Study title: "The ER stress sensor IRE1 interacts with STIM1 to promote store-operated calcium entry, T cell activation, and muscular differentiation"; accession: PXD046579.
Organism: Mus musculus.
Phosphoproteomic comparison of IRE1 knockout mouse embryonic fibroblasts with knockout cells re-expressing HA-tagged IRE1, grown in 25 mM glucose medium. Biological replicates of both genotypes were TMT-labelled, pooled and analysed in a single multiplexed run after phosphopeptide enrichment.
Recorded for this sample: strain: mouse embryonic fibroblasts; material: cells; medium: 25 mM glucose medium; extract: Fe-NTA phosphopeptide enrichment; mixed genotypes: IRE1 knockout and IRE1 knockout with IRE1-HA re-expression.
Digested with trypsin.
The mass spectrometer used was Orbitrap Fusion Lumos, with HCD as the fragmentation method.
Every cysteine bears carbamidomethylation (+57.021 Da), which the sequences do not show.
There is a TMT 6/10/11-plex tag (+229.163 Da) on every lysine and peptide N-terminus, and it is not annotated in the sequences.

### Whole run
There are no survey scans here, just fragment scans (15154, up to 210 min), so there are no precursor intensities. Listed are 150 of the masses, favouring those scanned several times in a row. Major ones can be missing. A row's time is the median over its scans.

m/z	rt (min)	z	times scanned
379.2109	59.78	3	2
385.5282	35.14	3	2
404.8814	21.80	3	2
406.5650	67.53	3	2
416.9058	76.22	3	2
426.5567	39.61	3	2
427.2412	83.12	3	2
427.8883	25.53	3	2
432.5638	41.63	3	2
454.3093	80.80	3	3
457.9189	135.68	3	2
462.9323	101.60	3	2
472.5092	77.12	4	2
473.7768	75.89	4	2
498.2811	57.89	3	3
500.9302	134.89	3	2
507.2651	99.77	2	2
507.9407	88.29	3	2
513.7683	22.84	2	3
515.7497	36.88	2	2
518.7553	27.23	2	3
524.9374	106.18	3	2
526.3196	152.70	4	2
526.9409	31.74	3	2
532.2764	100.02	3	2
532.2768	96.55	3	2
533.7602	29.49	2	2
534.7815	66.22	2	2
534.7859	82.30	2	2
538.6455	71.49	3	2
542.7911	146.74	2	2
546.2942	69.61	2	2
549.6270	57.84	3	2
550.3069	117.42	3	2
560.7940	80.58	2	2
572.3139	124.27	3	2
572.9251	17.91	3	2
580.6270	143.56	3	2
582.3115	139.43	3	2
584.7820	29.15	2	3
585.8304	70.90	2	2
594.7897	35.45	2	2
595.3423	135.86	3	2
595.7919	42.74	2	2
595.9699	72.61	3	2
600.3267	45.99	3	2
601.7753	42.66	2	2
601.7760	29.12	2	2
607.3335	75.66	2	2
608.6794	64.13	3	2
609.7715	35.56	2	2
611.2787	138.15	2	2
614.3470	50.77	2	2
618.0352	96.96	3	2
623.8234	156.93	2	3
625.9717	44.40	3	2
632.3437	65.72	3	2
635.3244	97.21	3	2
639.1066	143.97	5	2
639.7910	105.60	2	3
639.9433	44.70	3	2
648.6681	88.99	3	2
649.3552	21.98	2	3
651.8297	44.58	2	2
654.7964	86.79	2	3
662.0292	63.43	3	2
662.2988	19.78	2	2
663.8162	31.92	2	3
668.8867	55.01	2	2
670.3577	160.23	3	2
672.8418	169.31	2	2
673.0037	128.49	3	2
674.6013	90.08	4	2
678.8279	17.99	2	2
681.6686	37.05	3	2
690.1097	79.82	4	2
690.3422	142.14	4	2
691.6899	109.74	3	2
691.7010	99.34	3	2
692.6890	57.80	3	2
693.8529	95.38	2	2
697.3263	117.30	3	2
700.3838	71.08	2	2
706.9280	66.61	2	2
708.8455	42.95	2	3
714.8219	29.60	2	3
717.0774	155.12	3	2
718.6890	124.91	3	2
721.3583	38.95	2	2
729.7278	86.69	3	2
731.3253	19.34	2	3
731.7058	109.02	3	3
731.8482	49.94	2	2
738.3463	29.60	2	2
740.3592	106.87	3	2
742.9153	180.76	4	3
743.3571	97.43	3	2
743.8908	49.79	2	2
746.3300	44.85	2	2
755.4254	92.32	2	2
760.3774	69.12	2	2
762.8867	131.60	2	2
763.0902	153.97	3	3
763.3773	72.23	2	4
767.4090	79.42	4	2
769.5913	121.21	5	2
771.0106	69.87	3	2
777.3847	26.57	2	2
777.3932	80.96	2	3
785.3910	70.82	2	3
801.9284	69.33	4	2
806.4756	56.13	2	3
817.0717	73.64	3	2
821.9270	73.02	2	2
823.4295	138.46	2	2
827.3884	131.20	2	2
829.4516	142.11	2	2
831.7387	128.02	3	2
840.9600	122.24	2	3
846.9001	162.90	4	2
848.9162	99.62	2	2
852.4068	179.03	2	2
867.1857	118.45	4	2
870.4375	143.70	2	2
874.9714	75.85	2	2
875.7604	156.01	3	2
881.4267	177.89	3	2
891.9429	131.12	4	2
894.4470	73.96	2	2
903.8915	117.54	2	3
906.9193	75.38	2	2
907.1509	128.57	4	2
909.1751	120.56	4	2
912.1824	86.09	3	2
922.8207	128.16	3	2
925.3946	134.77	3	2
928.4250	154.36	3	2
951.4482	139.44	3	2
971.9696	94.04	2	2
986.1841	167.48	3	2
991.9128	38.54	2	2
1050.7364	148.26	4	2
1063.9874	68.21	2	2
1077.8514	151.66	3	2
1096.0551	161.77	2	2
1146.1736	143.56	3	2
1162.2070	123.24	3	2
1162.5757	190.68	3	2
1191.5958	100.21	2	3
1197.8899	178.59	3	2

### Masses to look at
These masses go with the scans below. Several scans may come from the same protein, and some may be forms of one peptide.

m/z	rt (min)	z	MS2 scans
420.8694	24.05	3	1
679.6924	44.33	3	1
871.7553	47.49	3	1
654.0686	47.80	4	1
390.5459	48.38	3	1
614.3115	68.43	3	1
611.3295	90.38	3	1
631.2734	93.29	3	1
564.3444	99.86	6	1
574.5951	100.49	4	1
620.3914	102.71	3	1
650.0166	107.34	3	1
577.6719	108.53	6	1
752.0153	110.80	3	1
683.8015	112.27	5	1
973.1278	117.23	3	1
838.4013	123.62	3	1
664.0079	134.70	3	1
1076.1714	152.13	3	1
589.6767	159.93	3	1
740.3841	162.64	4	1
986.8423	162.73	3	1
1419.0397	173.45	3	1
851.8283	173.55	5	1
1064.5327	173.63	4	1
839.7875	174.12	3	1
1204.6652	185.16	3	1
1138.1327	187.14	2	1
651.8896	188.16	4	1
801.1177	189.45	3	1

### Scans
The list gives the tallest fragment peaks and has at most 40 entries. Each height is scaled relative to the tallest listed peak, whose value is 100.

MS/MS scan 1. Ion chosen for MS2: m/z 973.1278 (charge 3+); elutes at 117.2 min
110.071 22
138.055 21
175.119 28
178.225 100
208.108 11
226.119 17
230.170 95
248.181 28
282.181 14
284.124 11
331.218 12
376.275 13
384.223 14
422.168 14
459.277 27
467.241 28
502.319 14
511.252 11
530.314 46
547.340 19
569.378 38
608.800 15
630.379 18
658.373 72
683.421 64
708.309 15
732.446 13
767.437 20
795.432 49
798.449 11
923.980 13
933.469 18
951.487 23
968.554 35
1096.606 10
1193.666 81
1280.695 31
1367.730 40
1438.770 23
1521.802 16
Likeliest peptide: TQAQHSS(+79.97)PGEM(+15.99)ASSPQGLDNPALLR
Confidence: 0.65
Could also be: TQAQHS(+79.97)SPGEM(+15.99)ASSPQGLDNPALLR (prob. 0.30)
Too few site-determining ions to place the modification firmly.
Protein: Protein DDI1 homolog 2 (Ddi2, A2ADY9)
Identified fragments (top candidate):
110.071 22 = imm(H)
138.055 21 = ?
175.119 28 = y1
178.225 100 = ?
208.108 11 = ?
226.119 17 = int. PQ
230.170 95 = whole tag
248.181 28 = ?
282.181 14 = int. PAL
284.124 11 = int. PGE
331.218 12 = b1
376.275 13 = ?
384.223 14 = ?
422.168 14 = ?
459.277 27 = b2
467.241 28 = ?
502.319 14 = a3
511.252 11 = int. PQGLD
530.314 46 = b3
547.340 19 = ?
569.378 38 = y5
608.800 15 = ?
630.379 18 = a4
658.373 72 = b4
683.421 64 = y6
708.309 15 = ?
732.446 13 = ?
767.437 20 = a5
795.432 49 = b5
798.449 11 = y7
923.980 13 = ?
933.469 18 = ?
951.487 23 = b7-H3PO4
968.554 35 = y9
1096.606 10 = y10
1193.666 81 = y11
1280.695 31 = y12
1367.730 40 = y13
1438.770 23 = y14
1521.802 16 = y15-CH4SO

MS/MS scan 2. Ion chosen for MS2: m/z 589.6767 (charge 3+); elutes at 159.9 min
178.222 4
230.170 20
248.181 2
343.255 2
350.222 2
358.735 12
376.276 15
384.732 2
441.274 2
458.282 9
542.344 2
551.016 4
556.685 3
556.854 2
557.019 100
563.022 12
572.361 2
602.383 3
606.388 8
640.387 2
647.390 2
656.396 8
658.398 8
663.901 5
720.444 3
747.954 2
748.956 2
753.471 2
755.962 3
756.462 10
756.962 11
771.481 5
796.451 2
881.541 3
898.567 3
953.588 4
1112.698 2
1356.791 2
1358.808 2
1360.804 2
Likeliest peptide: LDVTILS(+79.97)PSRK
Confidence: 0.99
Protein: Filamin-B (Flnb, Q80X90)
Identified fragments:
178.222 4 = ?
230.170 20 = whole tag
248.181 2 = ?
343.255 2 = b1
350.222 2 = y4-NH3^2
358.735 12 = y4^2
376.276 15 = y1
384.732 2 = ?
441.274 2 = ?
458.282 9 = b2
542.344 2 = ?
551.016 4 = ?
556.685 3 = ?
556.854 2 = y8-H3PO4^2
557.019 100 = precursor-H3PO4^3
563.022 12 = ?
572.361 2 = ?
602.383 3 = y3-NH3
606.388 8 = y9-H3PO4^2
640.387 2 = b4-H2O
647.390 2 = b10-H3PO4^2
656.396 8 = ?
658.398 8 = b4
663.901 5 = y10-H3PO4^2
720.444 3 = ?
747.954 2 = ?
748.956 2 = ?
753.471 2 = b5-H2O
755.962 3 = ?
756.462 10 = ?
756.962 11 = ?
771.481 5 = b5
796.451 2 = ?
881.541 3 = ?
898.567 3 = y6-H3PO4
953.588 4 = b7-H3PO4
1112.698 2 = y8-H3PO4
1356.791 2 = ?
1358.808 2 = ?
1360.804 2 = ?

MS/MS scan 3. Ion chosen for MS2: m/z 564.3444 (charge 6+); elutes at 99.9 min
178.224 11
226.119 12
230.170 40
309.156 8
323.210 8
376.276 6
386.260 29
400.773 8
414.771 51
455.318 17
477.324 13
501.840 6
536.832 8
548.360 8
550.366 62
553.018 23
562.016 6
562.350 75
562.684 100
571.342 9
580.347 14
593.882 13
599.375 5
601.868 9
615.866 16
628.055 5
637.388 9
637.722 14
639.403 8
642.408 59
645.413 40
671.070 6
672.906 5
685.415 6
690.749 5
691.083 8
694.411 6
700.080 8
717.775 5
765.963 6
Likeliest peptide: SGPKPFSAPKPQTSPSPKPATK
Confidence: 0.99
Protein: Adenylyl cyclase-associated protein 1 (Cap1, P40124)
Identified fragments:
178.224 11 = ?
226.119 12 = int. PQ
230.170 40 = whole tag
309.156 8 = ?
323.210 8 = y4^2
376.276 6 = y1
386.260 29 = ?
400.773 8 = ?
414.771 51 = b4^2
455.318 17 = int. PK
477.324 13 = y2
501.840 6 = y5^2
536.832 8 = b6^2
548.360 8 = y3
550.366 62 = y6^2
553.018 23 = ?
562.016 6 = ?
562.350 75 = b10^3
562.684 100 = b10^3 M+1
571.342 9 = b7-H2O^2
580.347 14 = b7^2
593.882 13 = y7^2
599.375 5 = ?
601.868 9 = ?
615.866 16 = b8^2
628.055 5 = ?
637.388 9 = b12^3
637.722 14 = b12^3 M+1
639.403 8 = int. PSPK
642.408 59 = y8^2
645.413 40 = y4
671.070 6 = b13^3
672.906 5 = ?
685.415 6 = ?
690.749 5 = ?
691.083 8 = ?
694.411 6 = ?
700.080 8 = b14^3
717.775 5 = y14^3
765.963 6 = ?

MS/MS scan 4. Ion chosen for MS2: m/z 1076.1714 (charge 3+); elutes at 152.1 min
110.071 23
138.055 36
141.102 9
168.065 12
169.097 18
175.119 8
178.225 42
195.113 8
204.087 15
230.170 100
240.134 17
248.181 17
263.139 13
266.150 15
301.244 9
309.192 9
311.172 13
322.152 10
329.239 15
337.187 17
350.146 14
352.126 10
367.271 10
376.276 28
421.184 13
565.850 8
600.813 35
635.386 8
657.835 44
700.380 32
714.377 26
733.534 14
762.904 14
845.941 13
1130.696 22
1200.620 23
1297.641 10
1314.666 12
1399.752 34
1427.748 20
Likeliest peptide: VVGGRENGSDNLPPS(+79.97)PGSGDQTLPDHAPF
Confidence: 0.85
Could also be: something else (prob. 0.15)
Protein: Tumor protein D54 (Tpd52l2, Q9CYZ2)
Identified fragments:
110.071 23 = imm(H)
138.055 36 = ?
141.102 9 = ?
168.065 12 = ?
169.097 18 = ?
175.119 8 = ?
178.225 42 = ?
195.113 8 = ?
204.087 15 = ?
230.170 100 = whole tag
240.134 17 = ?
248.181 17 = ?
263.139 13 = y2
266.150 15 = ?
301.244 9 = a1
309.192 9 = ?
311.172 13 = ?
322.152 10 = ?
329.239 15 = b1
337.187 17 = ?
350.146 14 = int. PDH
352.126 10 = ?
367.271 10 = ?
376.276 28 = ?
421.184 13 = int. PDHA
565.850 8 = ?
600.813 35 = b10^2
635.386 8 = ?
657.835 44 = b11^2
700.380 32 = ?
714.377 26 = b12^2
733.534 14 = ?
762.904 14 = b13^2
845.941 13 = b15-H3PO4^2
1130.696 22 = ?
1200.620 23 = b10
1297.641 10 = b11-NH3
1314.666 12 = b11
1399.752 34 = a12
1427.748 20 = b12

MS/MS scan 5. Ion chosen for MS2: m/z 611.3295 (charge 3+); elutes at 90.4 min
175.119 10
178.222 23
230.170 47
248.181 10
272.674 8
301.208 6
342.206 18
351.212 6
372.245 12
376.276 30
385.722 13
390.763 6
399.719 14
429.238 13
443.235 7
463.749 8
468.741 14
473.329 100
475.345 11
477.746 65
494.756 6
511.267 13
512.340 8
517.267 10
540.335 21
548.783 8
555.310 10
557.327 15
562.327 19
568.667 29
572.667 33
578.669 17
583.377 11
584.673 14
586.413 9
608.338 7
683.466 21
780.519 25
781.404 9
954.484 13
Likeliest peptide: GREPESS(+79.97)PPLPK
Confidence: 0.98
Protein: PH domain leucine-rich repeat-containing protein phosphatase 2 (Phlpp2, Q8BXA7)
Identified fragments:
175.119 10 = ?
178.222 23 = ?
230.170 47 = whole tag
248.181 10 = ?
272.674 8 = ?
301.208 6 = ?
342.206 18 = ?
351.212 6 = ?
372.245 12 = ?
376.276 30 = y1
385.722 13 = ?
390.763 6 = y5^2
399.719 14 = b5^2
429.238 13 = ?
443.235 7 = b6^2
463.749 8 = ?
468.741 14 = ?
473.329 100 = y2
475.345 11 = ?
477.746 65 = b7-H3PO4^2
494.756 6 = ?
511.267 13 = ?
512.340 8 = ?
517.267 10 = ?
540.335 21 = ?
548.783 8 = ?
555.310 10 = b3-NH3
557.327 15 = ?
562.327 19 = ?
568.667 29 = ?
572.667 33 = ?
578.669 17 = precursor-H3PO4^3
583.377 11 = ?
584.673 14 = ?
586.413 9 = y3
608.338 7 = ?
683.466 21 = y4
780.519 25 = y5
781.404 9 = b5-NH3
954.484 13 = b7-H3PO4

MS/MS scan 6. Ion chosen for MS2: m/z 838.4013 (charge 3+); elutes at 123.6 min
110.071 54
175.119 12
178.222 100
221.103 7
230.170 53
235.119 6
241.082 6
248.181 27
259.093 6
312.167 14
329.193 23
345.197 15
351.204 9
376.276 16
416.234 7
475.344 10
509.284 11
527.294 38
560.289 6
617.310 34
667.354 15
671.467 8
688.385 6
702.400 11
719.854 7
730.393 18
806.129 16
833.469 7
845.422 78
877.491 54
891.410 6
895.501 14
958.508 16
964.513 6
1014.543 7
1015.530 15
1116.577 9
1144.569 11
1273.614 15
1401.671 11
Likeliest peptide: DASGGIDLGEEQHPLGT(+79.97)PTPGR
Confidence: 0.98
Protein: Bromodomain adjacent to zinc finger domain protein 2B (Baz2b, A2AUY4)
Identified fragments:
110.071 54 = imm(H)
175.119 12 = y1
178.222 100 = ?
221.103 7 = ?
230.170 53 = whole tag
235.119 6 = int. HP
241.082 6 = int. EE-H2O
248.181 27 = ?
259.093 6 = int. EE
312.167 14 = y3-NH3
329.193 23 = y3
345.197 15 = b1
351.204 9 = ?
376.276 16 = ?
416.234 7 = b2
475.344 10 = ?
509.284 11 = y5-H2O
527.294 38 = y5
560.289 6 = b4
617.310 34 = b5
667.354 15 = y7-H3PO4
671.467 8 = ?
688.385 6 = ?
702.400 11 = a6
719.854 7 = ?
730.393 18 = b6
806.129 16 = ?
833.469 7 = ?
845.422 78 = b7
877.491 54 = y9-H3PO4
891.410 6 = ?
895.501 14 = ?
958.508 16 = b8
964.513 6 = ?
1014.543 7 = y10-H3PO4
1015.530 15 = b9
1116.577 9 = a10
1144.569 11 = b10
1273.614 15 = b11
1401.671 11 = b12

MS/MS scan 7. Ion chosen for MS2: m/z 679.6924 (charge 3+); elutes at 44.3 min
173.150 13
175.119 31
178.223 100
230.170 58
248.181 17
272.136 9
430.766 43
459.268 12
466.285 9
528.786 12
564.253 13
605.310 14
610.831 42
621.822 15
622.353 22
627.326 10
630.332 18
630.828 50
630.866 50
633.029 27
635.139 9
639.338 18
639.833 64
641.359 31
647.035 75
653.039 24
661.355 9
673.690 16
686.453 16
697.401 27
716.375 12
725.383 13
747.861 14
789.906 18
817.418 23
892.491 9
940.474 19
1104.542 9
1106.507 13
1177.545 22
Likeliest peptide: KGTDASSDTQEAVNR
Confidence: 0.99
Protein: DNA-directed RNA polymerase I subunit RPA34 (Polr1g, Q76KJ5)
Identified fragments:
173.150 13 = ?
175.119 31 = y1
178.223 100 = ?
230.170 58 = whole tag
248.181 17 = ?
272.136 9 = y2-NH3
430.766 43 = b4^2
459.268 12 = y4
466.285 9 = b5^2
528.786 12 = ?
564.253 13 = ?
605.310 14 = ?
610.831 42 = b8^2
621.822 15 = ?
622.353 22 = ?
627.326 10 = ?
630.332 18 = ?
630.828 50 = ?
630.866 50 = ?
633.029 27 = ?
635.139 9 = ?
639.338 18 = ?
639.833 64 = ?
641.359 31 = ?
647.035 75 = ?
653.039 24 = ?
661.355 9 = b9^2
673.690 16 = precursor-H2O^3
686.453 16 = ?
697.401 27 = ?
716.375 12 = y6
725.383 13 = b10^2
747.861 14 = ?
789.906 18 = b11^2
817.418 23 = y7
892.491 9 = ?
940.474 19 = ?
1104.542 9 = ?
1106.507 13 = y10
1177.545 22 = y11

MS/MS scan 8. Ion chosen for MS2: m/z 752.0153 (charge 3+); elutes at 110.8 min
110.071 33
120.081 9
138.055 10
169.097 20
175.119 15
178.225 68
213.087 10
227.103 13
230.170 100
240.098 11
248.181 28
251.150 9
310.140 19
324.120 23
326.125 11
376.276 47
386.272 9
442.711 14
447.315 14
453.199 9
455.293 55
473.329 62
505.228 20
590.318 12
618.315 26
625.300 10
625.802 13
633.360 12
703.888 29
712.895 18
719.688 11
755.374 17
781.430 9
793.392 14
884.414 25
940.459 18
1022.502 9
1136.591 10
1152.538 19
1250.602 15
Likeliest peptide: DCLHEHLS(+79.97)GDEFEK
Confidence: 0.90
Protein: Transcription factor E2F8 (E2f8, Q58FA4)
Identified fragments:
110.071 33 = imm(H)
120.081 9 = imm(F)
138.055 10 = ?
169.097 20 = ?
175.119 15 = ?
178.225 68 = ?
213.087 10 = ?
227.103 13 = ?
230.170 100 = whole tag
240.098 11 = ?
248.181 28 = ?
251.150 9 = ?
310.140 19 = ?
324.120 23 = ?
326.125 11 = ?
376.276 47 = y1
386.272 9 = ?
442.711 14 = b5^2
447.315 14 = ?
453.199 9 = ?
455.293 55 = ?
473.329 62 = ?
505.228 20 = b2
590.318 12 = a3
618.315 26 = b3
625.300 10 = ?
625.802 13 = ?
633.360 12 = ?
703.888 29 = ?
712.895 18 = ?
719.688 11 = ?
755.374 17 = b4
781.430 9 = y4
793.392 14 = ?
884.414 25 = b5
940.459 18 = ?
1022.502 9 = y7-H3PO4
1136.591 10 = ?
1152.538 19 = ?
1250.602 15 = ?

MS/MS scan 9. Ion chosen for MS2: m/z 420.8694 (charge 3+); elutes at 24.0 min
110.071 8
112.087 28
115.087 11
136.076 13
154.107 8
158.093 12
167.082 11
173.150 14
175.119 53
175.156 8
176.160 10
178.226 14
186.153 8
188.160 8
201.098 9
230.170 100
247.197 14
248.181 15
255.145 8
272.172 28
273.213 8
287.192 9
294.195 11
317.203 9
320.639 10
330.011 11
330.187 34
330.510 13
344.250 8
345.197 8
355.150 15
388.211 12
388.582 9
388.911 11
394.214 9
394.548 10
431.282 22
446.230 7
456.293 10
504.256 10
Likeliest peptide: GTRDYS(+79.97)PR
Confidence: 0.98
Protein: Histidine--tRNA ligase, cytoplasmic (Hars1, Q61035)
Identified fragments:
110.071 8 = ?
112.087 28 = imm(R-NH3)
115.087 11 = ?
136.076 13 = imm(Y)
154.107 8 = ?
158.093 12 = y1-NH3
167.082 11 = ?
173.150 14 = ?
175.119 53 = y1
175.156 8 = ?
176.160 10 = ?
178.226 14 = ?
186.153 8 = ?
188.160 8 = ?
201.098 9 = ?
230.170 100 = whole tag
247.197 14 = ?
248.181 15 = ?
255.145 8 = y2-NH3
272.172 28 = y2
273.213 8 = ?
287.192 9 = b1
294.195 11 = ?
317.203 9 = ?
320.639 10 = ?
330.011 11 = ?
330.187 34 = b4^2
330.510 13 = ?
344.250 8 = ?
345.197 8 = ?
355.150 15 = ?
388.211 12 = precursor-H3PO4^3
388.582 9 = ?
388.911 11 = ?
394.214 9 = ?
394.548 10 = ?
431.282 22 = ?
446.230 7 = b6-H3PO4^2
456.293 10 = ?
504.256 10 = y4-H3PO4

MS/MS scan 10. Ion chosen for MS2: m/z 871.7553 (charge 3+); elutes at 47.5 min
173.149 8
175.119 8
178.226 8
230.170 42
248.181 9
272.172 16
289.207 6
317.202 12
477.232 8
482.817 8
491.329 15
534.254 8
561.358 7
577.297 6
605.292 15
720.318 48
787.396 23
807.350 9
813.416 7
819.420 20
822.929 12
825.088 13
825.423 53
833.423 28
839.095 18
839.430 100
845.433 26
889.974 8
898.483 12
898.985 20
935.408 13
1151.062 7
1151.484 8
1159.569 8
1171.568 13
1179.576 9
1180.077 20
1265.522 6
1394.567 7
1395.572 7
Likeliest peptide: SCGADSQSENEAS(+79.97)PVKRPR
Confidence: 0.99
Protein: AN1-type zinc finger protein 3 (Zfand3, Q497H0)
Identified fragments:
173.149 8 = ?
175.119 8 = y1
178.226 8 = ?
230.170 42 = whole tag
248.181 9 = ?
272.172 16 = y2
289.207 6 = a1
317.202 12 = b1
477.232 8 = b2
482.817 8 = y6-NH3^2
491.329 15 = y6^2
534.254 8 = b3
561.358 7 = y8-H3PO4^2
577.297 6 = a4
605.292 15 = b4
720.318 48 = b5
787.396 23 = ?
807.350 9 = b6
813.416 7 = ?
819.420 20 = ?
822.929 12 = ?
825.088 13 = ?
825.423 53 = ?
833.423 28 = ?
839.095 18 = precursor-H3PO4^3
839.430 100 = ?
845.433 26 = ?
889.974 8 = ?
898.483 12 = y14-H3PO4^2
898.985 20 = y14-H3PO4^2 M+1
935.408 13 = b7
1151.062 7 = ?
1151.484 8 = b9
1159.569 8 = ?
1171.568 13 = ?
1179.576 9 = ?
1180.077 20 = ?
1265.522 6 = b10
1394.567 7 = b11
1395.572 7 = b11 M+1

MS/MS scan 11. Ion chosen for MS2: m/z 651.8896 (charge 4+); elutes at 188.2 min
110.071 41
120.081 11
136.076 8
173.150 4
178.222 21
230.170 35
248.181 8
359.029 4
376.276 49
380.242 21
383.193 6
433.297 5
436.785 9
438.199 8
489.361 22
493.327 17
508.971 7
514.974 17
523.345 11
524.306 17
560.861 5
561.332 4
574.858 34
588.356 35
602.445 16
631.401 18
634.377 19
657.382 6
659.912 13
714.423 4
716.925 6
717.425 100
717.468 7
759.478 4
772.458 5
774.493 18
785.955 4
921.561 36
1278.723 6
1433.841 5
Likeliest peptide: GKDILYIGDHIFGDILK
Confidence: 0.99
Protein: Cytosolic purine 5'-nucleotidase (Nt5c2, Q3V1L4)
Identified fragments:
110.071 41 = imm(H)
120.081 11 = imm(F)
136.076 8 = imm(Y)
173.150 4 = ?
178.222 21 = ?
230.170 35 = whole tag
248.181 8 = ?
359.029 4 = ?
376.276 49 = y1
380.242 21 = b3^2
383.193 6 = ?
433.297 5 = ?
436.785 9 = b4^2
438.199 8 = ?
489.361 22 = y2
493.327 17 = b5^2
508.971 7 = ?
514.974 17 = ?
523.345 11 = ?
524.306 17 = b10^3
560.861 5 = ?
561.332 4 = ?
574.858 34 = b6^2
588.356 35 = ?
602.445 16 = y3
631.401 18 = b7^2
634.377 19 = ?
657.382 6 = ?
659.912 13 = b8^2
714.423 4 = ?
716.925 6 = ?
717.425 100 = b9^2
717.468 7 = y4
759.478 4 = b3
772.458 5 = ?
774.493 18 = y5
785.955 4 = b10^2
921.561 36 = y6
1278.723 6 = ?
1433.841 5 = b9

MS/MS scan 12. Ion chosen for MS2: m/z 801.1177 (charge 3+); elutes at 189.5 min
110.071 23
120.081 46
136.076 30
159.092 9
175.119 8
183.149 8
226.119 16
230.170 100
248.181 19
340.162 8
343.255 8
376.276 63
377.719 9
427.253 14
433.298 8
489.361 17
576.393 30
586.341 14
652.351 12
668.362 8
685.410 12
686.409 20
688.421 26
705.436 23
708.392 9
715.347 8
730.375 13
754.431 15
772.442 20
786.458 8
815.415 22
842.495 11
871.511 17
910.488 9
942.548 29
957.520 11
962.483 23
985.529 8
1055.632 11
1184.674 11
Likeliest peptide: LENVSVALEFLDHESIK
Confidence: 0.99
Protein: Filamin-B (Flnb, Q80X90)
Identified fragments:
110.071 23 = imm(H)
120.081 46 = imm(F)
136.076 30 = ?
159.092 9 = ?
175.119 8 = ?
183.149 8 = ?
226.119 16 = ?
230.170 100 = whole tag
248.181 19 = ?
340.162 8 = ?
343.255 8 = b1
376.276 63 = y1
377.719 9 = ?
427.253 14 = ?
433.298 8 = ?
489.361 17 = y2
576.393 30 = y3
586.341 14 = b3
652.351 12 = ?
668.362 8 = ?
685.410 12 = b4
686.409 20 = ?
688.421 26 = ?
705.436 23 = y4
708.392 9 = ?
715.347 8 = ?
730.375 13 = ?
754.431 15 = b5-H2O
772.442 20 = b5
786.458 8 = ?
815.415 22 = ?
842.495 11 = y5
871.511 17 = b6
910.488 9 = ?
942.548 29 = b7
957.520 11 = y6
962.483 23 = ?
985.529 8 = ?
1055.632 11 = b8
1184.674 11 = b9

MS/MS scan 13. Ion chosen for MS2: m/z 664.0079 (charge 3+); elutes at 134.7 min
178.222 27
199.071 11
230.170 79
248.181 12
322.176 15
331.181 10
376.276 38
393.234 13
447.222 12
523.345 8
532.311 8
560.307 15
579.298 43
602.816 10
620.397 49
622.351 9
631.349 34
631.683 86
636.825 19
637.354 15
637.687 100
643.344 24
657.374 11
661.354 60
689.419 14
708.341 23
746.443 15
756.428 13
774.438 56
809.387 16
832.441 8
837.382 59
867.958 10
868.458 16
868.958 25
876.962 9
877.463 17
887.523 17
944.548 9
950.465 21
Likeliest peptide: YADEEIPRS(+79.97)PFK
Confidence: 0.99
Protein: Filamin-B (Flnb, Q80X90)
Identified fragments:
178.222 27 = ?
199.071 11 = ?
230.170 79 = whole tag
248.181 12 = ?
322.176 15 = ?
331.181 10 = ?
376.276 38 = y1
393.234 13 = b1
447.222 12 = ?
523.345 8 = y2
532.311 8 = ?
560.307 15 = ?
579.298 43 = b3
602.816 10 = ?
620.397 49 = y3
622.351 9 = ?
631.349 34 = precursor-H3PO4^3
631.683 86 = ?
636.825 19 = b9-H3PO4^2
637.354 15 = ?
637.687 100 = ?
643.344 24 = ?
657.374 11 = y9-H3PO4^2
661.354 60 = ?
689.419 14 = y4-H3PO4
708.341 23 = b4
746.443 15 = ?
756.428 13 = ?
774.438 56 = ?
809.387 16 = a5
832.441 8 = ?
837.382 59 = b5
867.958 10 = ?
868.458 16 = ?
868.958 25 = ?
876.962 9 = ?
877.463 17 = ?
887.523 17 = ?
944.548 9 = ?
950.465 21 = b6

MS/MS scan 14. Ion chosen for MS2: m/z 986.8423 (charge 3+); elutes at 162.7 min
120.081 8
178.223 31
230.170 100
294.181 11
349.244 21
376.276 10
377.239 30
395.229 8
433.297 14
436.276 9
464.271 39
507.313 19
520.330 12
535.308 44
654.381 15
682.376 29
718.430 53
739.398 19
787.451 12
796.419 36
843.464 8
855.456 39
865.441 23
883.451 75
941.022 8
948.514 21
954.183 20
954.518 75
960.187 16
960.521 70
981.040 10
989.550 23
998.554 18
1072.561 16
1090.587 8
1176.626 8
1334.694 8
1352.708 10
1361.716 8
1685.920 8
Likeliest peptide: FSAFGGSPPVTGPGSASALRS(+79.97)PTSGK
Confidence: 0.90
Protein: DNA-directed RNA polymerase I subunit RPA34 (Polr1g, Q76KJ5)
Identified fragments:
120.081 8 = imm(F)
178.223 31 = ?
230.170 100 = whole tag
294.181 11 = int. PPV
349.244 21 = a1
376.276 10 = y1
377.239 30 = b1
395.229 8 = int. PPVT
433.297 14 = y2
436.276 9 = a2
464.271 39 = b2
507.313 19 = a3
520.330 12 = y3
535.308 44 = b3
654.381 15 = a4
682.376 29 = b4
718.430 53 = y5
739.398 19 = b5
787.451 12 = y6-H3PO4
796.419 36 = b6
843.464 8 = ?
855.456 39 = a7
865.441 23 = b7-H2O
883.451 75 = b7
941.022 8 = y18-H3PO4^2
948.514 21 = ?
954.183 20 = precursor-H3PO4^3
954.518 75 = ?
960.187 16 = ?
960.521 70 = ?
981.040 10 = ?
989.550 23 = y19-H3PO4^2
998.554 18 = ?
1072.561 16 = ?
1090.587 8 = ?
1176.626 8 = b10
1334.694 8 = b12
1352.708 10 = ?
1361.716 8 = ?
1685.920 8 = ?

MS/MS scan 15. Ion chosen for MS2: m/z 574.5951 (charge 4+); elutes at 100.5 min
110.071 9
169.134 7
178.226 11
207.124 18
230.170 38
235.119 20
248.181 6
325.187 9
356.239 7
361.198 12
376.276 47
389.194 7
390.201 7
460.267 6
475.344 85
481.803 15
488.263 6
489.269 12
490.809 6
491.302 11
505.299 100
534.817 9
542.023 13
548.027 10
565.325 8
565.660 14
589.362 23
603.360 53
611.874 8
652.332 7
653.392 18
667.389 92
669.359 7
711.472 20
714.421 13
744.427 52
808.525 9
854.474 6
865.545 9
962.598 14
Likeliest peptide: CVYKPVQPGPHVVK
Confidence: 0.99
Protein: Filamin-B (Flnb, Q80X90)
Identified fragments:
110.071 9 = imm(H)
169.134 7 = ?
178.226 11 = ?
207.124 18 = int. PH-CO
230.170 38 = whole tag
235.119 20 = int. PH
248.181 6 = ?
325.187 9 = int. PVQ
356.239 7 = y4^2
361.198 12 = ?
376.276 47 = y1
389.194 7 = int. PGPH
390.201 7 = b1
460.267 6 = ?
475.344 85 = y2
481.803 15 = y7^2
488.263 6 = int. PGPHV
489.269 12 = b2
490.809 6 = ?
491.302 11 = ?
505.299 100 = b4^2
534.817 9 = ?
542.023 13 = ?
548.027 10 = ?
565.325 8 = ?
565.660 14 = ?
589.362 23 = ?
603.360 53 = b6^2
611.874 8 = ?
652.332 7 = b3
653.392 18 = ?
667.389 92 = b7^2
669.359 7 = ?
711.472 20 = y4
714.421 13 = ?
744.427 52 = b9^2
808.525 9 = y5
854.474 6 = ?
865.545 9 = y6
962.598 14 = y7

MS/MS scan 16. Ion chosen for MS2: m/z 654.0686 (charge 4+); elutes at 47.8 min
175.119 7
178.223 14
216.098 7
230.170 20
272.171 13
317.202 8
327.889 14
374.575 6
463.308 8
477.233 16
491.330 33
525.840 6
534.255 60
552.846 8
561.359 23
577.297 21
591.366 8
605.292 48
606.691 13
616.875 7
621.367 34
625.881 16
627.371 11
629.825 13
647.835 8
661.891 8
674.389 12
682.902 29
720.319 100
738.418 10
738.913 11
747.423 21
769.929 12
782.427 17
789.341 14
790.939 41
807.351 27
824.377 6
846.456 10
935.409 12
The same neutral mass as scan 10, in a different charge state and at about the same time. The peaks in common include that scan's b3, b4, b5, b6, b7, y1, y2 and y6^2.
Likeliest peptide: SCGADSQSENEAS(+79.97)PVKRPR
Confidence: 0.99
Protein: AN1-type zinc finger protein 3 (Zfand3, Q497H0)
Identified fragments:
175.119 7 = y1
178.223 14 = ?
216.098 7 = int. SQ
230.170 20 = whole tag
272.171 13 = y2
317.202 8 = b1
327.889 14 = y6^3
374.575 6 = ?
463.308 8 = ?
477.233 16 = b2
491.330 33 = y6^2
525.840 6 = y7-H3PO4^2
534.255 60 = b3
552.846 8 = ?
561.359 23 = y8-H3PO4^2
577.297 21 = a4
591.366 8 = ?
605.292 48 = b4
606.691 13 = ?
616.875 7 = ?
621.367 34 = ?
625.881 16 = y9-H3PO4^2
627.371 11 = ?
629.825 13 = ?
647.835 8 = ?
661.891 8 = ?
674.389 12 = ?
682.902 29 = y10-H3PO4^2
720.319 100 = b5
738.418 10 = ?
738.913 11 = ?
747.423 21 = y11-H3PO4^2
769.929 12 = ?
782.427 17 = ?
789.341 14 = b6-H2O
790.939 41 = y12-H3PO4^2
807.351 27 = b6
824.377 6 = ?
846.456 10 = ?
935.409 12 = b7

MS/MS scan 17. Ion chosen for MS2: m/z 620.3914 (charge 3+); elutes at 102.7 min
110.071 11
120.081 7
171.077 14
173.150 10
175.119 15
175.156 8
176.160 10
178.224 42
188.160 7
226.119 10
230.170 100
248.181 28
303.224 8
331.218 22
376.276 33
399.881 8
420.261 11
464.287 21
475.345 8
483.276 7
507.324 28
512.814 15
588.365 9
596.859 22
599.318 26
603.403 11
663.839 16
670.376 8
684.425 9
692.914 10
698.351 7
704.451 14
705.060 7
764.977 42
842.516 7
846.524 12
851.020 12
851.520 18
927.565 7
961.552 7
Likeliest peptide: TPIKDAATGAVK
Confidence: 0.99
Protein: Very long-chain specific acyl-CoA dehydrogenase, mitochondrial (Acadvl, P50544)
Identified fragments:
110.071 11 = ?
120.081 7 = ?
171.077 14 = ?
173.150 10 = ?
175.119 15 = ?
175.156 8 = ?
176.160 10 = ?
178.224 42 = ?
188.160 7 = ?
226.119 10 = ?
230.170 100 = whole tag
248.181 28 = ?
303.224 8 = a1
331.218 22 = b1
376.276 33 = y1
399.881 8 = ?
420.261 11 = ?
464.287 21 = ?
475.345 8 = y2
483.276 7 = ?
507.324 28 = b5^2
512.814 15 = ?
588.365 9 = ?
596.859 22 = ?
599.318 26 = ?
603.403 11 = y4
663.839 16 = ?
670.376 8 = ?
684.425 9 = ?
692.914 10 = b10^2
698.351 7 = ?
704.451 14 = y5
705.060 7 = ?
764.977 42 = y11^2
842.516 7 = ?
846.524 12 = y7
851.020 12 = ?
851.520 18 = ?
927.565 7 = ?
961.552 7 = y8

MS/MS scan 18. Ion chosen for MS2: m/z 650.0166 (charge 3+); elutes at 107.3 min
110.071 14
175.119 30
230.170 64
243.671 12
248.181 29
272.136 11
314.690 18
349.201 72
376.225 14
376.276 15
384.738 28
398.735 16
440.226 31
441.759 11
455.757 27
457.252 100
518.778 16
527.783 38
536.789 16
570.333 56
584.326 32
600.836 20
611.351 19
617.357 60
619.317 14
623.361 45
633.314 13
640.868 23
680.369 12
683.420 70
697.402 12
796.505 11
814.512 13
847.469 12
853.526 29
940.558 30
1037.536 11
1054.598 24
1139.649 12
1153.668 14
Likeliest peptide: RQNS(+79.97)VNSGILLPANR
Confidence: 0.99
Protein: PH domain leucine-rich repeat-containing protein phosphatase 2 (Phlpp2, Q8BXA7)
Identified fragments:
110.071 14 = ?
175.119 30 = y1
230.170 64 = whole tag
243.671 12 = ?
248.181 29 = ?
272.136 11 = y2-NH3
314.690 18 = b3^2
349.201 72 = b4-H3PO4^2
376.225 14 = ?
376.276 15 = ?
384.738 28 = ?
398.735 16 = b5-H3PO4^2
440.226 31 = y4-NH3
441.759 11 = ?
455.757 27 = b6-H3PO4^2
457.252 100 = y4
518.778 16 = ?
527.783 38 = b8-H3PO4^2
536.789 16 = ?
570.333 56 = y5
584.326 32 = b9-H3PO4^2
600.836 20 = ?
611.351 19 = b3-NH3
617.357 60 = precursor-H3PO4^3
619.317 14 = ?
623.361 45 = ?
633.314 13 = b9^2
640.868 23 = b10-H3PO4^2
680.369 12 = ?
683.420 70 = y6
697.402 12 = ?
796.505 11 = y7
814.512 13 = ?
847.469 12 = ?
853.526 29 = y8
940.558 30 = y9
1037.536 11 = ?
1054.598 24 = y10
1139.649 12 = ?
1153.668 14 = y11

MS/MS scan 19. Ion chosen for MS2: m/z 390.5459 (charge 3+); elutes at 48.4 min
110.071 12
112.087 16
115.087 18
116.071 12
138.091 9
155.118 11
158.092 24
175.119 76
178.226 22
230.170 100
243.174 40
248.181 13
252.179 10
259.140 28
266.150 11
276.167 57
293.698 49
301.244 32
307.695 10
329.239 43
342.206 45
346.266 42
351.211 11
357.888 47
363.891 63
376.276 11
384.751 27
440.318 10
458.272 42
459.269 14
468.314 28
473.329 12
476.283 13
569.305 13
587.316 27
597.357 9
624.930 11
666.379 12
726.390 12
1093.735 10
Likeliest peptide: VRES(+79.97)ITR
Confidence: 0.99
Protein: Filamin-B (Flnb, Q80X90)
Identified fragments:
110.071 12 = ?
112.087 16 = imm(R-NH3)
115.087 18 = ?
116.071 12 = ?
138.091 9 = ?
155.118 11 = ?
158.092 24 = y1-NH3
175.119 76 = y1
178.226 22 = ?
230.170 100 = whole tag
243.174 40 = b2^2
248.181 13 = ?
252.179 10 = ?
259.140 28 = y2-NH3
266.150 11 = ?
276.167 57 = y2
293.698 49 = ?
301.244 32 = a1
307.695 10 = b3^2
329.239 43 = b1
342.206 45 = b4-H3PO4^2
346.266 42 = ?
351.211 11 = ?
357.888 47 = precursor-H3PO4^3
363.891 63 = ?
376.276 11 = ?
384.751 27 = ?
440.318 10 = ?
458.272 42 = y4-H3PO4
459.269 14 = ?
468.314 28 = b2-NH3
473.329 12 = ?
476.283 13 = ?
569.305 13 = ?
587.316 27 = y5-H3PO4
597.357 9 = b3-NH3
624.930 11 = ?
666.379 12 = ?
726.390 12 = ?
1093.735 10 = ?

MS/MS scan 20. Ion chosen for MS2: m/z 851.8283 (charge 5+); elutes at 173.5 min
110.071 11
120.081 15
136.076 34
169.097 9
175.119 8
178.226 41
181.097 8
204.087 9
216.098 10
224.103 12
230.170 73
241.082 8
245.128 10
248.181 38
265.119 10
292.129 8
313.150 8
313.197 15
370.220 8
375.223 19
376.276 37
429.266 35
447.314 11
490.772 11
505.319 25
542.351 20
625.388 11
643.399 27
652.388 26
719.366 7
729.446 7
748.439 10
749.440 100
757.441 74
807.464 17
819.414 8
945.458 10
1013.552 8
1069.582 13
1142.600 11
Likeliest peptide: AQITNPSGASTECFVKDNADGTYQVEYTPFEK
Confidence: 0.90
Protein: Filamin-B (Flnb, Q80X90)
Identified fragments:
110.071 11 = ?
120.081 15 = imm(F)
136.076 34 = imm(Y)
169.097 9 = ?
175.119 8 = ?
178.226 41 = ?
181.097 8 = ?
204.087 9 = ?
216.098 10 = int. TN
224.103 12 = ?
230.170 73 = whole tag
241.082 8 = ?
245.128 10 = int. PF
248.181 38 = ?
265.119 10 = int. TY
292.129 8 = int. YQ
313.150 8 = int. TNP
313.197 15 = ?
370.220 8 = ?
375.223 19 = y4^2
376.276 37 = y1
429.266 35 = b2
447.314 11 = ?
490.772 11 = ?
505.319 25 = y2
542.351 20 = b3
625.388 11 = b4-H2O
643.399 27 = b4
652.388 26 = y3
719.366 7 = ?
729.446 7 = a5
748.439 10 = ?
749.440 100 = y4
757.441 74 = b5
807.464 17 = ?
819.414 8 = ?
945.458 10 = ?
1013.552 8 = y6
1069.582 13 = b9
1142.600 11 = y7

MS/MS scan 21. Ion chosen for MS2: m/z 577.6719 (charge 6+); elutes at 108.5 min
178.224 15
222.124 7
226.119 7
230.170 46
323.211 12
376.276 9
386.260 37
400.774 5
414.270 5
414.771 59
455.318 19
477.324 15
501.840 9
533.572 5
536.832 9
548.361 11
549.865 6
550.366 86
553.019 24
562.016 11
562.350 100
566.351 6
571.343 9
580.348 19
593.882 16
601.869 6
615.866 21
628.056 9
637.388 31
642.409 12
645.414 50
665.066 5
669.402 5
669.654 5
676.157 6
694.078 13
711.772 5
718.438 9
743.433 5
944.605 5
Relative to scan 3, this peptide measures about 79.97 Da heavier. Shared peaks include scan 3's y2, y3, y4, y4^2, y5^2, y6^2, y7^2 and y8^2.
Likeliest peptide: SGPKPFSAPKPQTS(+79.97)PSPKPATK
Confidence: 0.75
Could also be: SGPKPFSAPKPQT(+79.97)SPSPKPATK (prob. 0.15)
Too few site-determining ions to place the modification firmly.
Protein: Adenylyl cyclase-associated protein 1 (Cap1, P40124)
Identified fragments (top candidate):
178.224 15 = ?
222.124 7 = ?
226.119 7 = int. PQ
230.170 46 = whole tag
323.211 12 = y4^2
376.276 9 = y1
386.260 37 = ?
400.774 5 = ?
414.270 5 = ?
414.771 59 = b4^2
455.318 19 = int. PK
477.324 15 = y2
501.840 9 = y5^2
533.572 5 = ?
536.832 9 = b6^2
548.361 11 = y3
549.865 6 = ?
550.366 86 = y6^2
553.019 24 = ?
562.016 11 = ?
562.350 100 = b10^3
566.351 6 = ?
571.343 9 = b7-H2O^2
580.348 19 = b7^2
593.882 16 = y7^2
601.869 6 = ?
615.866 21 = b8^2
628.056 9 = ?
637.388 31 = b12^3
642.409 12 = y8^2
645.414 50 = y4
665.066 5 = ?
669.402 5 = ?
669.654 5 = ?
676.157 6 = ?
694.078 13 = ?
711.772 5 = ?
718.438 9 = ?
743.433 5 = ?
944.605 5 = ?

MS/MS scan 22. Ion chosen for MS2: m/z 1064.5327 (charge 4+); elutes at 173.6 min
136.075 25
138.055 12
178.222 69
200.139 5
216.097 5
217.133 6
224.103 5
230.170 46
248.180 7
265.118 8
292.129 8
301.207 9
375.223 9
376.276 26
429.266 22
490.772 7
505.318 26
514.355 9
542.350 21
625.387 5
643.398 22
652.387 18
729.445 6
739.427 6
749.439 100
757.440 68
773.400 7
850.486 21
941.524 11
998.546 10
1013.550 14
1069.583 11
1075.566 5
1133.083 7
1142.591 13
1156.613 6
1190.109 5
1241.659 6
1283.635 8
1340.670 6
Same neutral mass as scan 20, at another charge and at about the same time. Recurring here: scan 20's b9, y1, y2, y3, y4, y4^2, y6 and y7.
Likeliest peptide: AQITNPSGASTECFVKDNADGTYQVEYTPFEK
Confidence: 0.99
Protein: Filamin-B (Flnb, Q80X90)
Identified fragments:
136.075 25 = imm(Y)
138.055 12 = ?
178.222 69 = ?
200.139 5 = ?
216.097 5 = int. TN
217.133 6 = ?
224.103 5 = ?
230.170 46 = whole tag
248.180 7 = ?
265.118 8 = int. TY
292.129 8 = int. YQ
301.207 9 = b1
375.223 9 = y4^2
376.276 26 = y1
429.266 22 = b2
490.772 7 = ?
505.318 26 = y2
514.355 9 = a3
542.350 21 = b3
625.387 5 = b4-H2O
643.398 22 = b4
652.387 18 = y3
729.445 6 = a5
739.427 6 = b5-H2O
749.439 100 = y4
757.440 68 = b5
773.400 7 = ?
850.486 21 = y5
941.524 11 = b7
998.546 10 = b8
1013.550 14 = y6
1069.583 11 = b9
1075.566 5 = b16^2
1133.083 7 = b17^2
1142.591 13 = y7
1156.613 6 = b10
1190.109 5 = b18^2
1241.659 6 = y8
1283.635 8 = ?
1340.670 6 = ?

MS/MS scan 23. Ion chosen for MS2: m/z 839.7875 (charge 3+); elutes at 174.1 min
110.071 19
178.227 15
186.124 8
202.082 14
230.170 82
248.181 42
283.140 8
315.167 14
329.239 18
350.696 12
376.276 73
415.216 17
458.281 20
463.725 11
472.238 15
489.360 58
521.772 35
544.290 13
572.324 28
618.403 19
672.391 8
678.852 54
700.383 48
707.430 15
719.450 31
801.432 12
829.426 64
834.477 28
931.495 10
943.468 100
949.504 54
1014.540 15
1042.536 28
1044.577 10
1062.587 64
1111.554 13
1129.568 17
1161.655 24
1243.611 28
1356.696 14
Likeliest peptide: VENQENVSNLVIDDTELK
Confidence: 0.99
Protein: Adenylyl cyclase-associated protein 1 (Cap1, P40124)
Identified fragments:
110.071 19 = ?
178.227 15 = ?
186.124 8 = ?
202.082 14 = int. SN
230.170 82 = whole tag
248.181 42 = ?
283.140 8 = ?
315.167 14 = int. SNL
329.239 18 = b1
350.696 12 = ?
376.276 73 = y1
415.216 17 = ?
458.281 20 = b2
463.725 11 = ?
472.238 15 = ?
489.360 58 = y2
521.772 35 = ?
544.290 13 = ?
572.324 28 = b3
618.403 19 = y3
672.391 8 = a4
678.852 54 = ?
700.383 48 = b4
707.430 15 = ?
719.450 31 = y4
801.432 12 = a5
829.426 64 = b5
834.477 28 = y5
931.495 10 = y6-H2O
943.468 100 = b6
949.504 54 = y6
1014.540 15 = a7
1042.536 28 = b7
1044.577 10 = y7-H2O
1062.587 64 = y7
1111.554 13 = b8-H2O
1129.568 17 = b8
1161.655 24 = y8
1243.611 28 = b9
1356.696 14 = b10

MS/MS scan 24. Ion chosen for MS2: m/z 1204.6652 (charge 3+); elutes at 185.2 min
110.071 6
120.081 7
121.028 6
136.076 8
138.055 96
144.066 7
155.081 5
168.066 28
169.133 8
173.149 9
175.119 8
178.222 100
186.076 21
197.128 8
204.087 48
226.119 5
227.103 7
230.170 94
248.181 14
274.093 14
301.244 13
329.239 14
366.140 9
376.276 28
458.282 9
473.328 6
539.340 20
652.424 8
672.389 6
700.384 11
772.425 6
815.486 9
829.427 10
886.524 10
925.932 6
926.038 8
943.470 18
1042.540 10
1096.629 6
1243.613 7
Relative to scan 23, the neutral mass is about 1094.63 Da heavier. Recurring here: scan 23's b1, b2, b4, b5, b6, b7, b9 and y1.
Likeliest peptide: VENQENVSNLVIDDTELKQVAYIYK
Confidence: 0.99
Protein: Adenylyl cyclase-associated protein 1 (Cap1, P40124)
Identified fragments:
110.071 6 = ?
120.081 7 = ?
121.028 6 = ?
136.076 8 = imm(Y)
138.055 96 = ?
144.066 7 = ?
155.081 5 = ?
168.066 28 = ?
169.133 8 = ?
173.149 9 = ?
175.119 8 = ?
178.222 100 = ?
186.076 21 = ?
197.128 8 = ?
204.087 48 = ?
226.119 5 = ?
227.103 7 = ?
230.170 94 = whole tag
248.181 14 = ?
274.093 14 = ?
301.244 13 = a1
329.239 14 = b1
366.140 9 = ?
376.276 28 = y1
458.282 9 = b2
473.328 6 = ?
539.340 20 = y2
652.424 8 = y3
672.389 6 = a4
700.384 11 = b4
772.425 6 = ?
815.486 9 = y4
829.427 10 = b5
886.524 10 = y5
925.932 6 = ?
926.038 8 = ?
943.470 18 = b6
1042.540 10 = b7
1096.629 6 = y7-NH3
1243.613 7 = b9

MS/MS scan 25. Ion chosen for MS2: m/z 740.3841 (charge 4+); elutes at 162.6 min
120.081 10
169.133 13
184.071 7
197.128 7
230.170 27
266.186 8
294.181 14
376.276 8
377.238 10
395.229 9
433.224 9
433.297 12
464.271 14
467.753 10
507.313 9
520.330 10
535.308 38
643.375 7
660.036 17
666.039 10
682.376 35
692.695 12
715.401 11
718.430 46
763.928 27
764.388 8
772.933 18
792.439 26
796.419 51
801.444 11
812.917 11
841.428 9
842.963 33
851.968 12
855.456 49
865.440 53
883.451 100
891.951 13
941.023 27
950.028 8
The same neutral mass as scan 14, at another charge and at about the same time. Shared peaks include that scan's b3, b4, b6, b7, y1, y2, y3 and y5.
Likeliest peptide: FSAFGGSPPVTGPGSASALRS(+79.97)PTSGK
Confidence: 0.80
Could also be: FSAFGGSPPVTGPGSAS(+79.97)ALRSPTSGK (prob. 0.15)
Too few site-determining ions to place the modification firmly.
Protein: DNA-directed RNA polymerase I subunit RPA34 (Polr1g, Q76KJ5)
Identified fragments (top candidate):
120.081 10 = imm(F)
169.133 13 = int. PV-CO
184.071 7 = ?
197.128 7 = int. PV
230.170 27 = whole tag
266.186 8 = ?
294.181 14 = int. PPV
376.276 8 = y1
377.238 10 = b1
395.229 9 = int. PPVT
433.224 9 = ?
433.297 12 = y2
464.271 14 = b2
467.753 10 = ?
507.313 9 = a3
520.330 10 = y3
535.308 38 = b3
643.375 7 = y11-H3PO4^2
660.036 17 = ?
666.039 10 = ?
682.376 35 = b4
692.695 12 = y19^3
715.401 11 = y13-H3PO4^2
718.430 46 = y5
763.928 27 = y14-H3PO4^2
764.388 8 = y13^2
772.933 18 = ?
792.439 26 = y15-H3PO4^2
796.419 51 = b6
801.444 11 = ?
812.917 11 = y14^2
841.428 9 = y15^2
842.963 33 = y16-H3PO4^2
851.968 12 = ?
855.456 49 = a7
865.440 53 = b7-H2O
883.451 100 = b7
891.951 13 = y16^2
941.023 27 = y18-H3PO4^2
950.028 8 = ?

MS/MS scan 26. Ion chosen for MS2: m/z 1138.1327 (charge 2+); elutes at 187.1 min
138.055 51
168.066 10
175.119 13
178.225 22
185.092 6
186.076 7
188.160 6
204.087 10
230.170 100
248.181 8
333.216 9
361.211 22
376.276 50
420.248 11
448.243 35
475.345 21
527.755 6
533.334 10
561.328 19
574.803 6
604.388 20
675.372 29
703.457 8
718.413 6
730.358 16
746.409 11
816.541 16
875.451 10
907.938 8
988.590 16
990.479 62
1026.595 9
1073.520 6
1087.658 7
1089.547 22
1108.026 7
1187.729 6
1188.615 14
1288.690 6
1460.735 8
Likeliest peptide: MSINAEDVVVGDLVEVK
Confidence: 0.99
Protein: Sodium/potassium-transporting ATPase subunit alpha-1 (Atp1a1, Q8VDN2)
Identified fragments:
138.055 51 = ?
168.066 10 = ?
175.119 13 = ?
178.225 22 = ?
185.092 6 = ?
186.076 7 = ?
188.160 6 = ?
204.087 10 = ?
230.170 100 = whole tag
248.181 8 = ?
333.216 9 = a1
361.211 22 = b1
376.276 50 = y1
420.248 11 = a2
448.243 35 = b2
475.345 21 = y2
527.755 6 = ?
533.334 10 = a3
561.328 19 = b3
574.803 6 = ?
604.388 20 = y3
675.372 29 = b4
703.457 8 = y4
718.413 6 = a5
730.358 16 = ?
746.409 11 = b5
816.541 16 = y5
875.451 10 = b6
907.938 8 = ?
988.590 16 = y7
990.479 62 = b7
1026.595 9 = ?
1073.520 6 = ?
1087.658 7 = y8
1089.547 22 = b8
1108.026 7 = ?
1187.729 6 = ?
1188.615 14 = b9
1288.690 6 = ?
1460.735 8 = ?

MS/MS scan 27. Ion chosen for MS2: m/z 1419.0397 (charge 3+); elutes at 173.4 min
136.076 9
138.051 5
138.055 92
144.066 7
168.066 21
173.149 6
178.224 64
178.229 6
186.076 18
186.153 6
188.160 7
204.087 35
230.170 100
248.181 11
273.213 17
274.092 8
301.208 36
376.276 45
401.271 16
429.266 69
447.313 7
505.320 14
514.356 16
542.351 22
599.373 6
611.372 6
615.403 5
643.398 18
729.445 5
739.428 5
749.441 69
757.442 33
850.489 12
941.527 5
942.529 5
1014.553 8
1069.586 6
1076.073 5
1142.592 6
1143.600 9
The same neutral mass as scan 22, in a different charge state and at about the same time. The peaks in common include scan 22's b5, b7, b9, y1, y2, y4, y5 and y7.
Likeliest peptide: AQITNPSGASTECFVKDNADGTYQVEYTPFEK
Confidence: 0.90
Protein: Filamin-B (Flnb, Q80X90)
Identified fragments:
136.076 9 = imm(Y)
138.051 5 = ?
138.055 92 = ?
144.066 7 = ?
168.066 21 = ?
173.149 6 = ?
178.224 64 = ?
178.229 6 = ?
186.076 18 = ?
186.153 6 = ?
188.160 7 = ?
204.087 35 = ?
230.170 100 = whole tag
248.181 11 = ?
273.213 17 = a1
274.092 8 = ?
301.208 36 = b1
376.276 45 = y1
401.271 16 = a2
429.266 69 = b2
447.313 7 = ?
505.320 14 = y2
514.356 16 = a3
542.351 22 = b3
599.373 6 = ?
611.372 6 = ?
615.403 5 = a4
643.398 18 = b4
729.445 5 = a5
739.428 5 = b5-H2O
749.441 69 = y4
757.442 33 = b5
850.489 12 = y5
941.527 5 = b7
942.529 5 = b7 M+1
1014.553 8 = ?
1069.586 6 = b9
1076.073 5 = ?
1142.592 6 = y7
1143.600 9 = ?

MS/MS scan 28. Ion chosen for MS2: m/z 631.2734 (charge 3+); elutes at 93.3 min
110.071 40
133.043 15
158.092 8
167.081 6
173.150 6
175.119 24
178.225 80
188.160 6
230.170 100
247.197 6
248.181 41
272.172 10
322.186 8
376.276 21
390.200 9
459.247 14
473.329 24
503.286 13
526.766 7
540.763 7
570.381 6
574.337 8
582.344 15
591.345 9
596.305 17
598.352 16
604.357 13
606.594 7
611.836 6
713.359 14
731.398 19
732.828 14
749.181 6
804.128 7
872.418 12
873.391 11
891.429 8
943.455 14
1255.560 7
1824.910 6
Likeliest peptide: CIEVCCGSVM(+15.99)EM(+15.99)R
Confidence: 0.90
Protein: Sodium/potassium-transporting ATPase subunit alpha-1 (Atp1a1, Q8VDN2)
Identified fragments:
110.071 40 = ?
133.043 15 = imm(C(cam))
158.092 8 = y1-NH3
167.081 6 = ?
173.150 6 = ?
175.119 24 = y1
178.225 80 = ?
188.160 6 = ?
230.170 100 = whole tag
247.197 6 = ?
248.181 41 = ?
272.172 10 = ?
322.186 8 = ?
376.276 21 = ?
390.200 9 = b1
459.247 14 = ?
473.329 24 = ?
503.286 13 = b2
526.766 7 = ?
540.763 7 = ?
570.381 6 = ?
574.337 8 = ?
582.344 15 = ?
591.345 9 = ?
596.305 17 = ?
598.352 16 = ?
604.357 13 = ?
606.594 7 = ?
611.836 6 = ?
713.359 14 = ?
731.398 19 = b4
732.828 14 = ?
749.181 6 = ?
804.128 7 = ?
872.418 12 = ?
873.391 11 = ?
891.429 8 = b5
943.455 14 = ?
1255.560 7 = ?
1824.910 6 = ?

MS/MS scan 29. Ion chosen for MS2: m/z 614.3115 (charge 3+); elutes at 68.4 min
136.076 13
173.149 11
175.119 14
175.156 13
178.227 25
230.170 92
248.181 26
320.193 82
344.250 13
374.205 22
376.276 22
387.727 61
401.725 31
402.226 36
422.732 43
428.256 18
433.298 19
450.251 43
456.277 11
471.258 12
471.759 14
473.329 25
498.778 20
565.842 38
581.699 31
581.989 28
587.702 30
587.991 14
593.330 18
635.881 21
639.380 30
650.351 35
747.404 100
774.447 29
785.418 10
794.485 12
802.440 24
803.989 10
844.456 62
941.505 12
Likeliest peptide: RSPS(+79.97)YPPPGCGK
Confidence: 0.95
Protein: Protein mono-ADP-ribosyltransferase PARP8 (Parp8, Q3UD82)
Identified fragments:
136.076 13 = imm(Y)
173.149 11 = ?
175.119 14 = ?
175.156 13 = ?
178.227 25 = ?
230.170 92 = whole tag
248.181 26 = ?
320.193 82 = b4-H3PO4^2
344.250 13 = ?
374.205 22 = y5^2
376.276 22 = y1
387.727 61 = ?
401.725 31 = b5-H3PO4^2
402.226 36 = ?
422.732 43 = y6^2
428.256 18 = ?
433.298 19 = y2
450.251 43 = b6-H3PO4^2
456.277 11 = b2-NH3
471.258 12 = y7^2
471.759 14 = y7^2 M+1
473.329 25 = ?
498.778 20 = b7-H3PO4^2
565.842 38 = ?
581.699 31 = ?
581.989 28 = ?
587.702 30 = ?
587.991 14 = ?
593.330 18 = y3
635.881 21 = ?
639.380 30 = b4-H3PO4
650.351 35 = y4
747.404 100 = y5
774.447 29 = ?
785.418 10 = ?
794.485 12 = ?
802.440 24 = b5-H3PO4
803.989 10 = ?
844.456 62 = y6
941.505 12 = y7

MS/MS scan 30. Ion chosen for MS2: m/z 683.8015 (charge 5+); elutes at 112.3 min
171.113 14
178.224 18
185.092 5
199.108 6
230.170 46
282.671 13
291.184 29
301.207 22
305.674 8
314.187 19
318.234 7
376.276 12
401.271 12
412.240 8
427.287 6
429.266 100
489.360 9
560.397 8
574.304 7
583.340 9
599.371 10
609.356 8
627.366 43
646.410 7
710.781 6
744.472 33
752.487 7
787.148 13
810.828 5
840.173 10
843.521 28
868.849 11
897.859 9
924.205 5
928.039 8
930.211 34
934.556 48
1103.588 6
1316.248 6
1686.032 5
Likeliest peptide: AQPTPSSSATQSKPTPVKPNYALK
Confidence: 0.99
Protein: WD repeat-containing protein 5 (Wdr5, P61965)
Identified fragments:
171.113 14 = int. PT-CO
178.224 18 = ?
185.092 5 = int. PS
199.108 6 = int. PT
230.170 46 = whole tag
282.671 13 = ?
291.184 29 = ?
301.207 22 = b1
305.674 8 = ?
314.187 19 = ?
318.234 7 = ?
376.276 12 = y1
401.271 12 = a2
412.240 8 = b2-NH3
427.287 6 = ?
429.266 100 = b2
489.360 9 = y2
560.397 8 = y3
574.304 7 = ?
583.340 9 = ?
599.371 10 = a4
609.356 8 = b4-H2O
627.366 43 = b4
646.410 7 = y7^2
710.781 6 = y13^3
744.472 33 = y9^2
752.487 7 = int. PTPVK
787.148 13 = y15^3
810.828 5 = y16^3
840.173 10 = ?
843.521 28 = y11^2
868.849 11 = y18^3
897.859 9 = y19^3
924.205 5 = ?
928.039 8 = ?
930.211 34 = y20^3
934.556 48 = y6
1103.588 6 = ?
1316.248 6 = ?
1686.032 5 = y11

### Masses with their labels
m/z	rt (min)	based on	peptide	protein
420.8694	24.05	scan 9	GTRDYS(+79.97)PR	Hars1
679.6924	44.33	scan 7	KGTDASSDTQEAVNR	Polr1g
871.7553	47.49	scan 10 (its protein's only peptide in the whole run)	SCGADSQSENEAS(+79.97)PVKRPR	Zfand3 (rests on one peptide)
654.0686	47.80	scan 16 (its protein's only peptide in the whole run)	SCGADSQSENEAS(+79.97)PVKRPR	Zfand3 (rests on one peptide)
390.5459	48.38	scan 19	VRES(+79.97)ITR	Flnb
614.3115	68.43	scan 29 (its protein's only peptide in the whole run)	RSPS(+79.97)YPPPGCGK	Parp8 (rests on one peptide)
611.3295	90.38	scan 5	GREPESS(+79.97)PPLPK	Phlpp2
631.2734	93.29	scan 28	CIEVCCGSVM(+15.99)EM(+15.99)R	Atp1a1
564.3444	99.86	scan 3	SGPKPFSAPKPQTSPSPKPATK	Cap1
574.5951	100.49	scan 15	CVYKPVQPGPHVVK	Flnb
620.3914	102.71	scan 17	TPIKDAATGAVK	Acadvl
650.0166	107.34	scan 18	RQNS(+79.97)VNSGILLPANR	Phlpp2
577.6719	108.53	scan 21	SGPKPFSAPKPQTS(+79.97)PSPKPATK (site uncertain)	Cap1
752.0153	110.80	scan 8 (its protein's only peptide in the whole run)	DCLHEHLS(+79.97)GDEFEK	E2f8 (rests on one peptide)
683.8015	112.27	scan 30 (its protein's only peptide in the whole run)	AQPTPSSSATQSKPTPVKPNYALK	Wdr5 (rests on one peptide)
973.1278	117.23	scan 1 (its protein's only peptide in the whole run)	TQAQHSS(+79.97)PGEM(+15.99)ASSPQGLDNPALLR (site uncertain)	Ddi2 (rests on one peptide)
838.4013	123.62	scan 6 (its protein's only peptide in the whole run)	DASGGIDLGEEQHPLGT(+79.97)PTPGR	Baz2b (rests on one peptide)
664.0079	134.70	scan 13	YADEEIPRS(+79.97)PFK	Flnb
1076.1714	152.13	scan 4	VVGGRENGSDNLPPS(+79.97)PGSGDQTLPDHAPF	Tpd52l2
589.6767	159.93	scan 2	LDVTILS(+79.97)PSRK	Flnb
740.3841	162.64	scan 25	FSAFGGSPPVTGPGSASALRS(+79.97)PTSGK (site uncertain)	Polr1g
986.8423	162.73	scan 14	FSAFGGSPPVTGPGSASALRS(+79.97)PTSGK	Polr1g
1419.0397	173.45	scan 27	AQITNPSGASTECFVKDNADGTYQVEYTPFEK	Flnb
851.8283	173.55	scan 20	AQITNPSGASTECFVKDNADGTYQVEYTPFEK	Flnb
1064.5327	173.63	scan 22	AQITNPSGASTECFVKDNADGTYQVEYTPFEK	Flnb
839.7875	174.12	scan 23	VENQENVSNLVIDDTELK	Cap1
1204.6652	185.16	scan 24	VENQENVSNLVIDDTELKQVAYIYK	Cap1
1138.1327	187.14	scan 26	MSINAEDVVVGDLVEVK	Atp1a1
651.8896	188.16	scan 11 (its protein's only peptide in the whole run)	GKDILYIGDHIFGDILK	Nt5c2 (rests on one peptide)
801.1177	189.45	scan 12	LENVSVALEFLDHESIK	Flnb

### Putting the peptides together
- Scans 2, 12, 13, 15, 19, 20, 22 and 27: 6 peptides of Filamin-B (Flnb, Q80X90). These scans cover residues 77-93, 416-429, 977-987, 1268-1299, 1497-1508 and 2095-2101 of its 2602 residues.
- Scans 3, 21, 23 and 24: 3 peptides of Adenylyl cyclase-associated protein 1 (Cap1, P40124). These scans cover residues 294-315 and 330-354 of its 474 residues.
- Scans 5 and 18: 2 peptides of PH domain leucine-rich repeat-containing protein phosphatase 2 (Phlpp2, Q8BXA7). These scans cover residues 1173-1184 and 1204-1218 of its 1320 residues.
- Scans 7, 14 and 25: 2 peptides of DNA-directed RNA polymerase I subunit RPA34 (Polr1g, Q76KJ5). These scans cover residues 150-175 and 181-195 of its 399 residues.
- Scans 26 and 28: 2 peptides of Sodium/potassium-transporting ATPase subunit alpha-1 (Atp1a1, Q8VDN2). These scans cover residues 178-194 and 459-471 of its 1023 residues.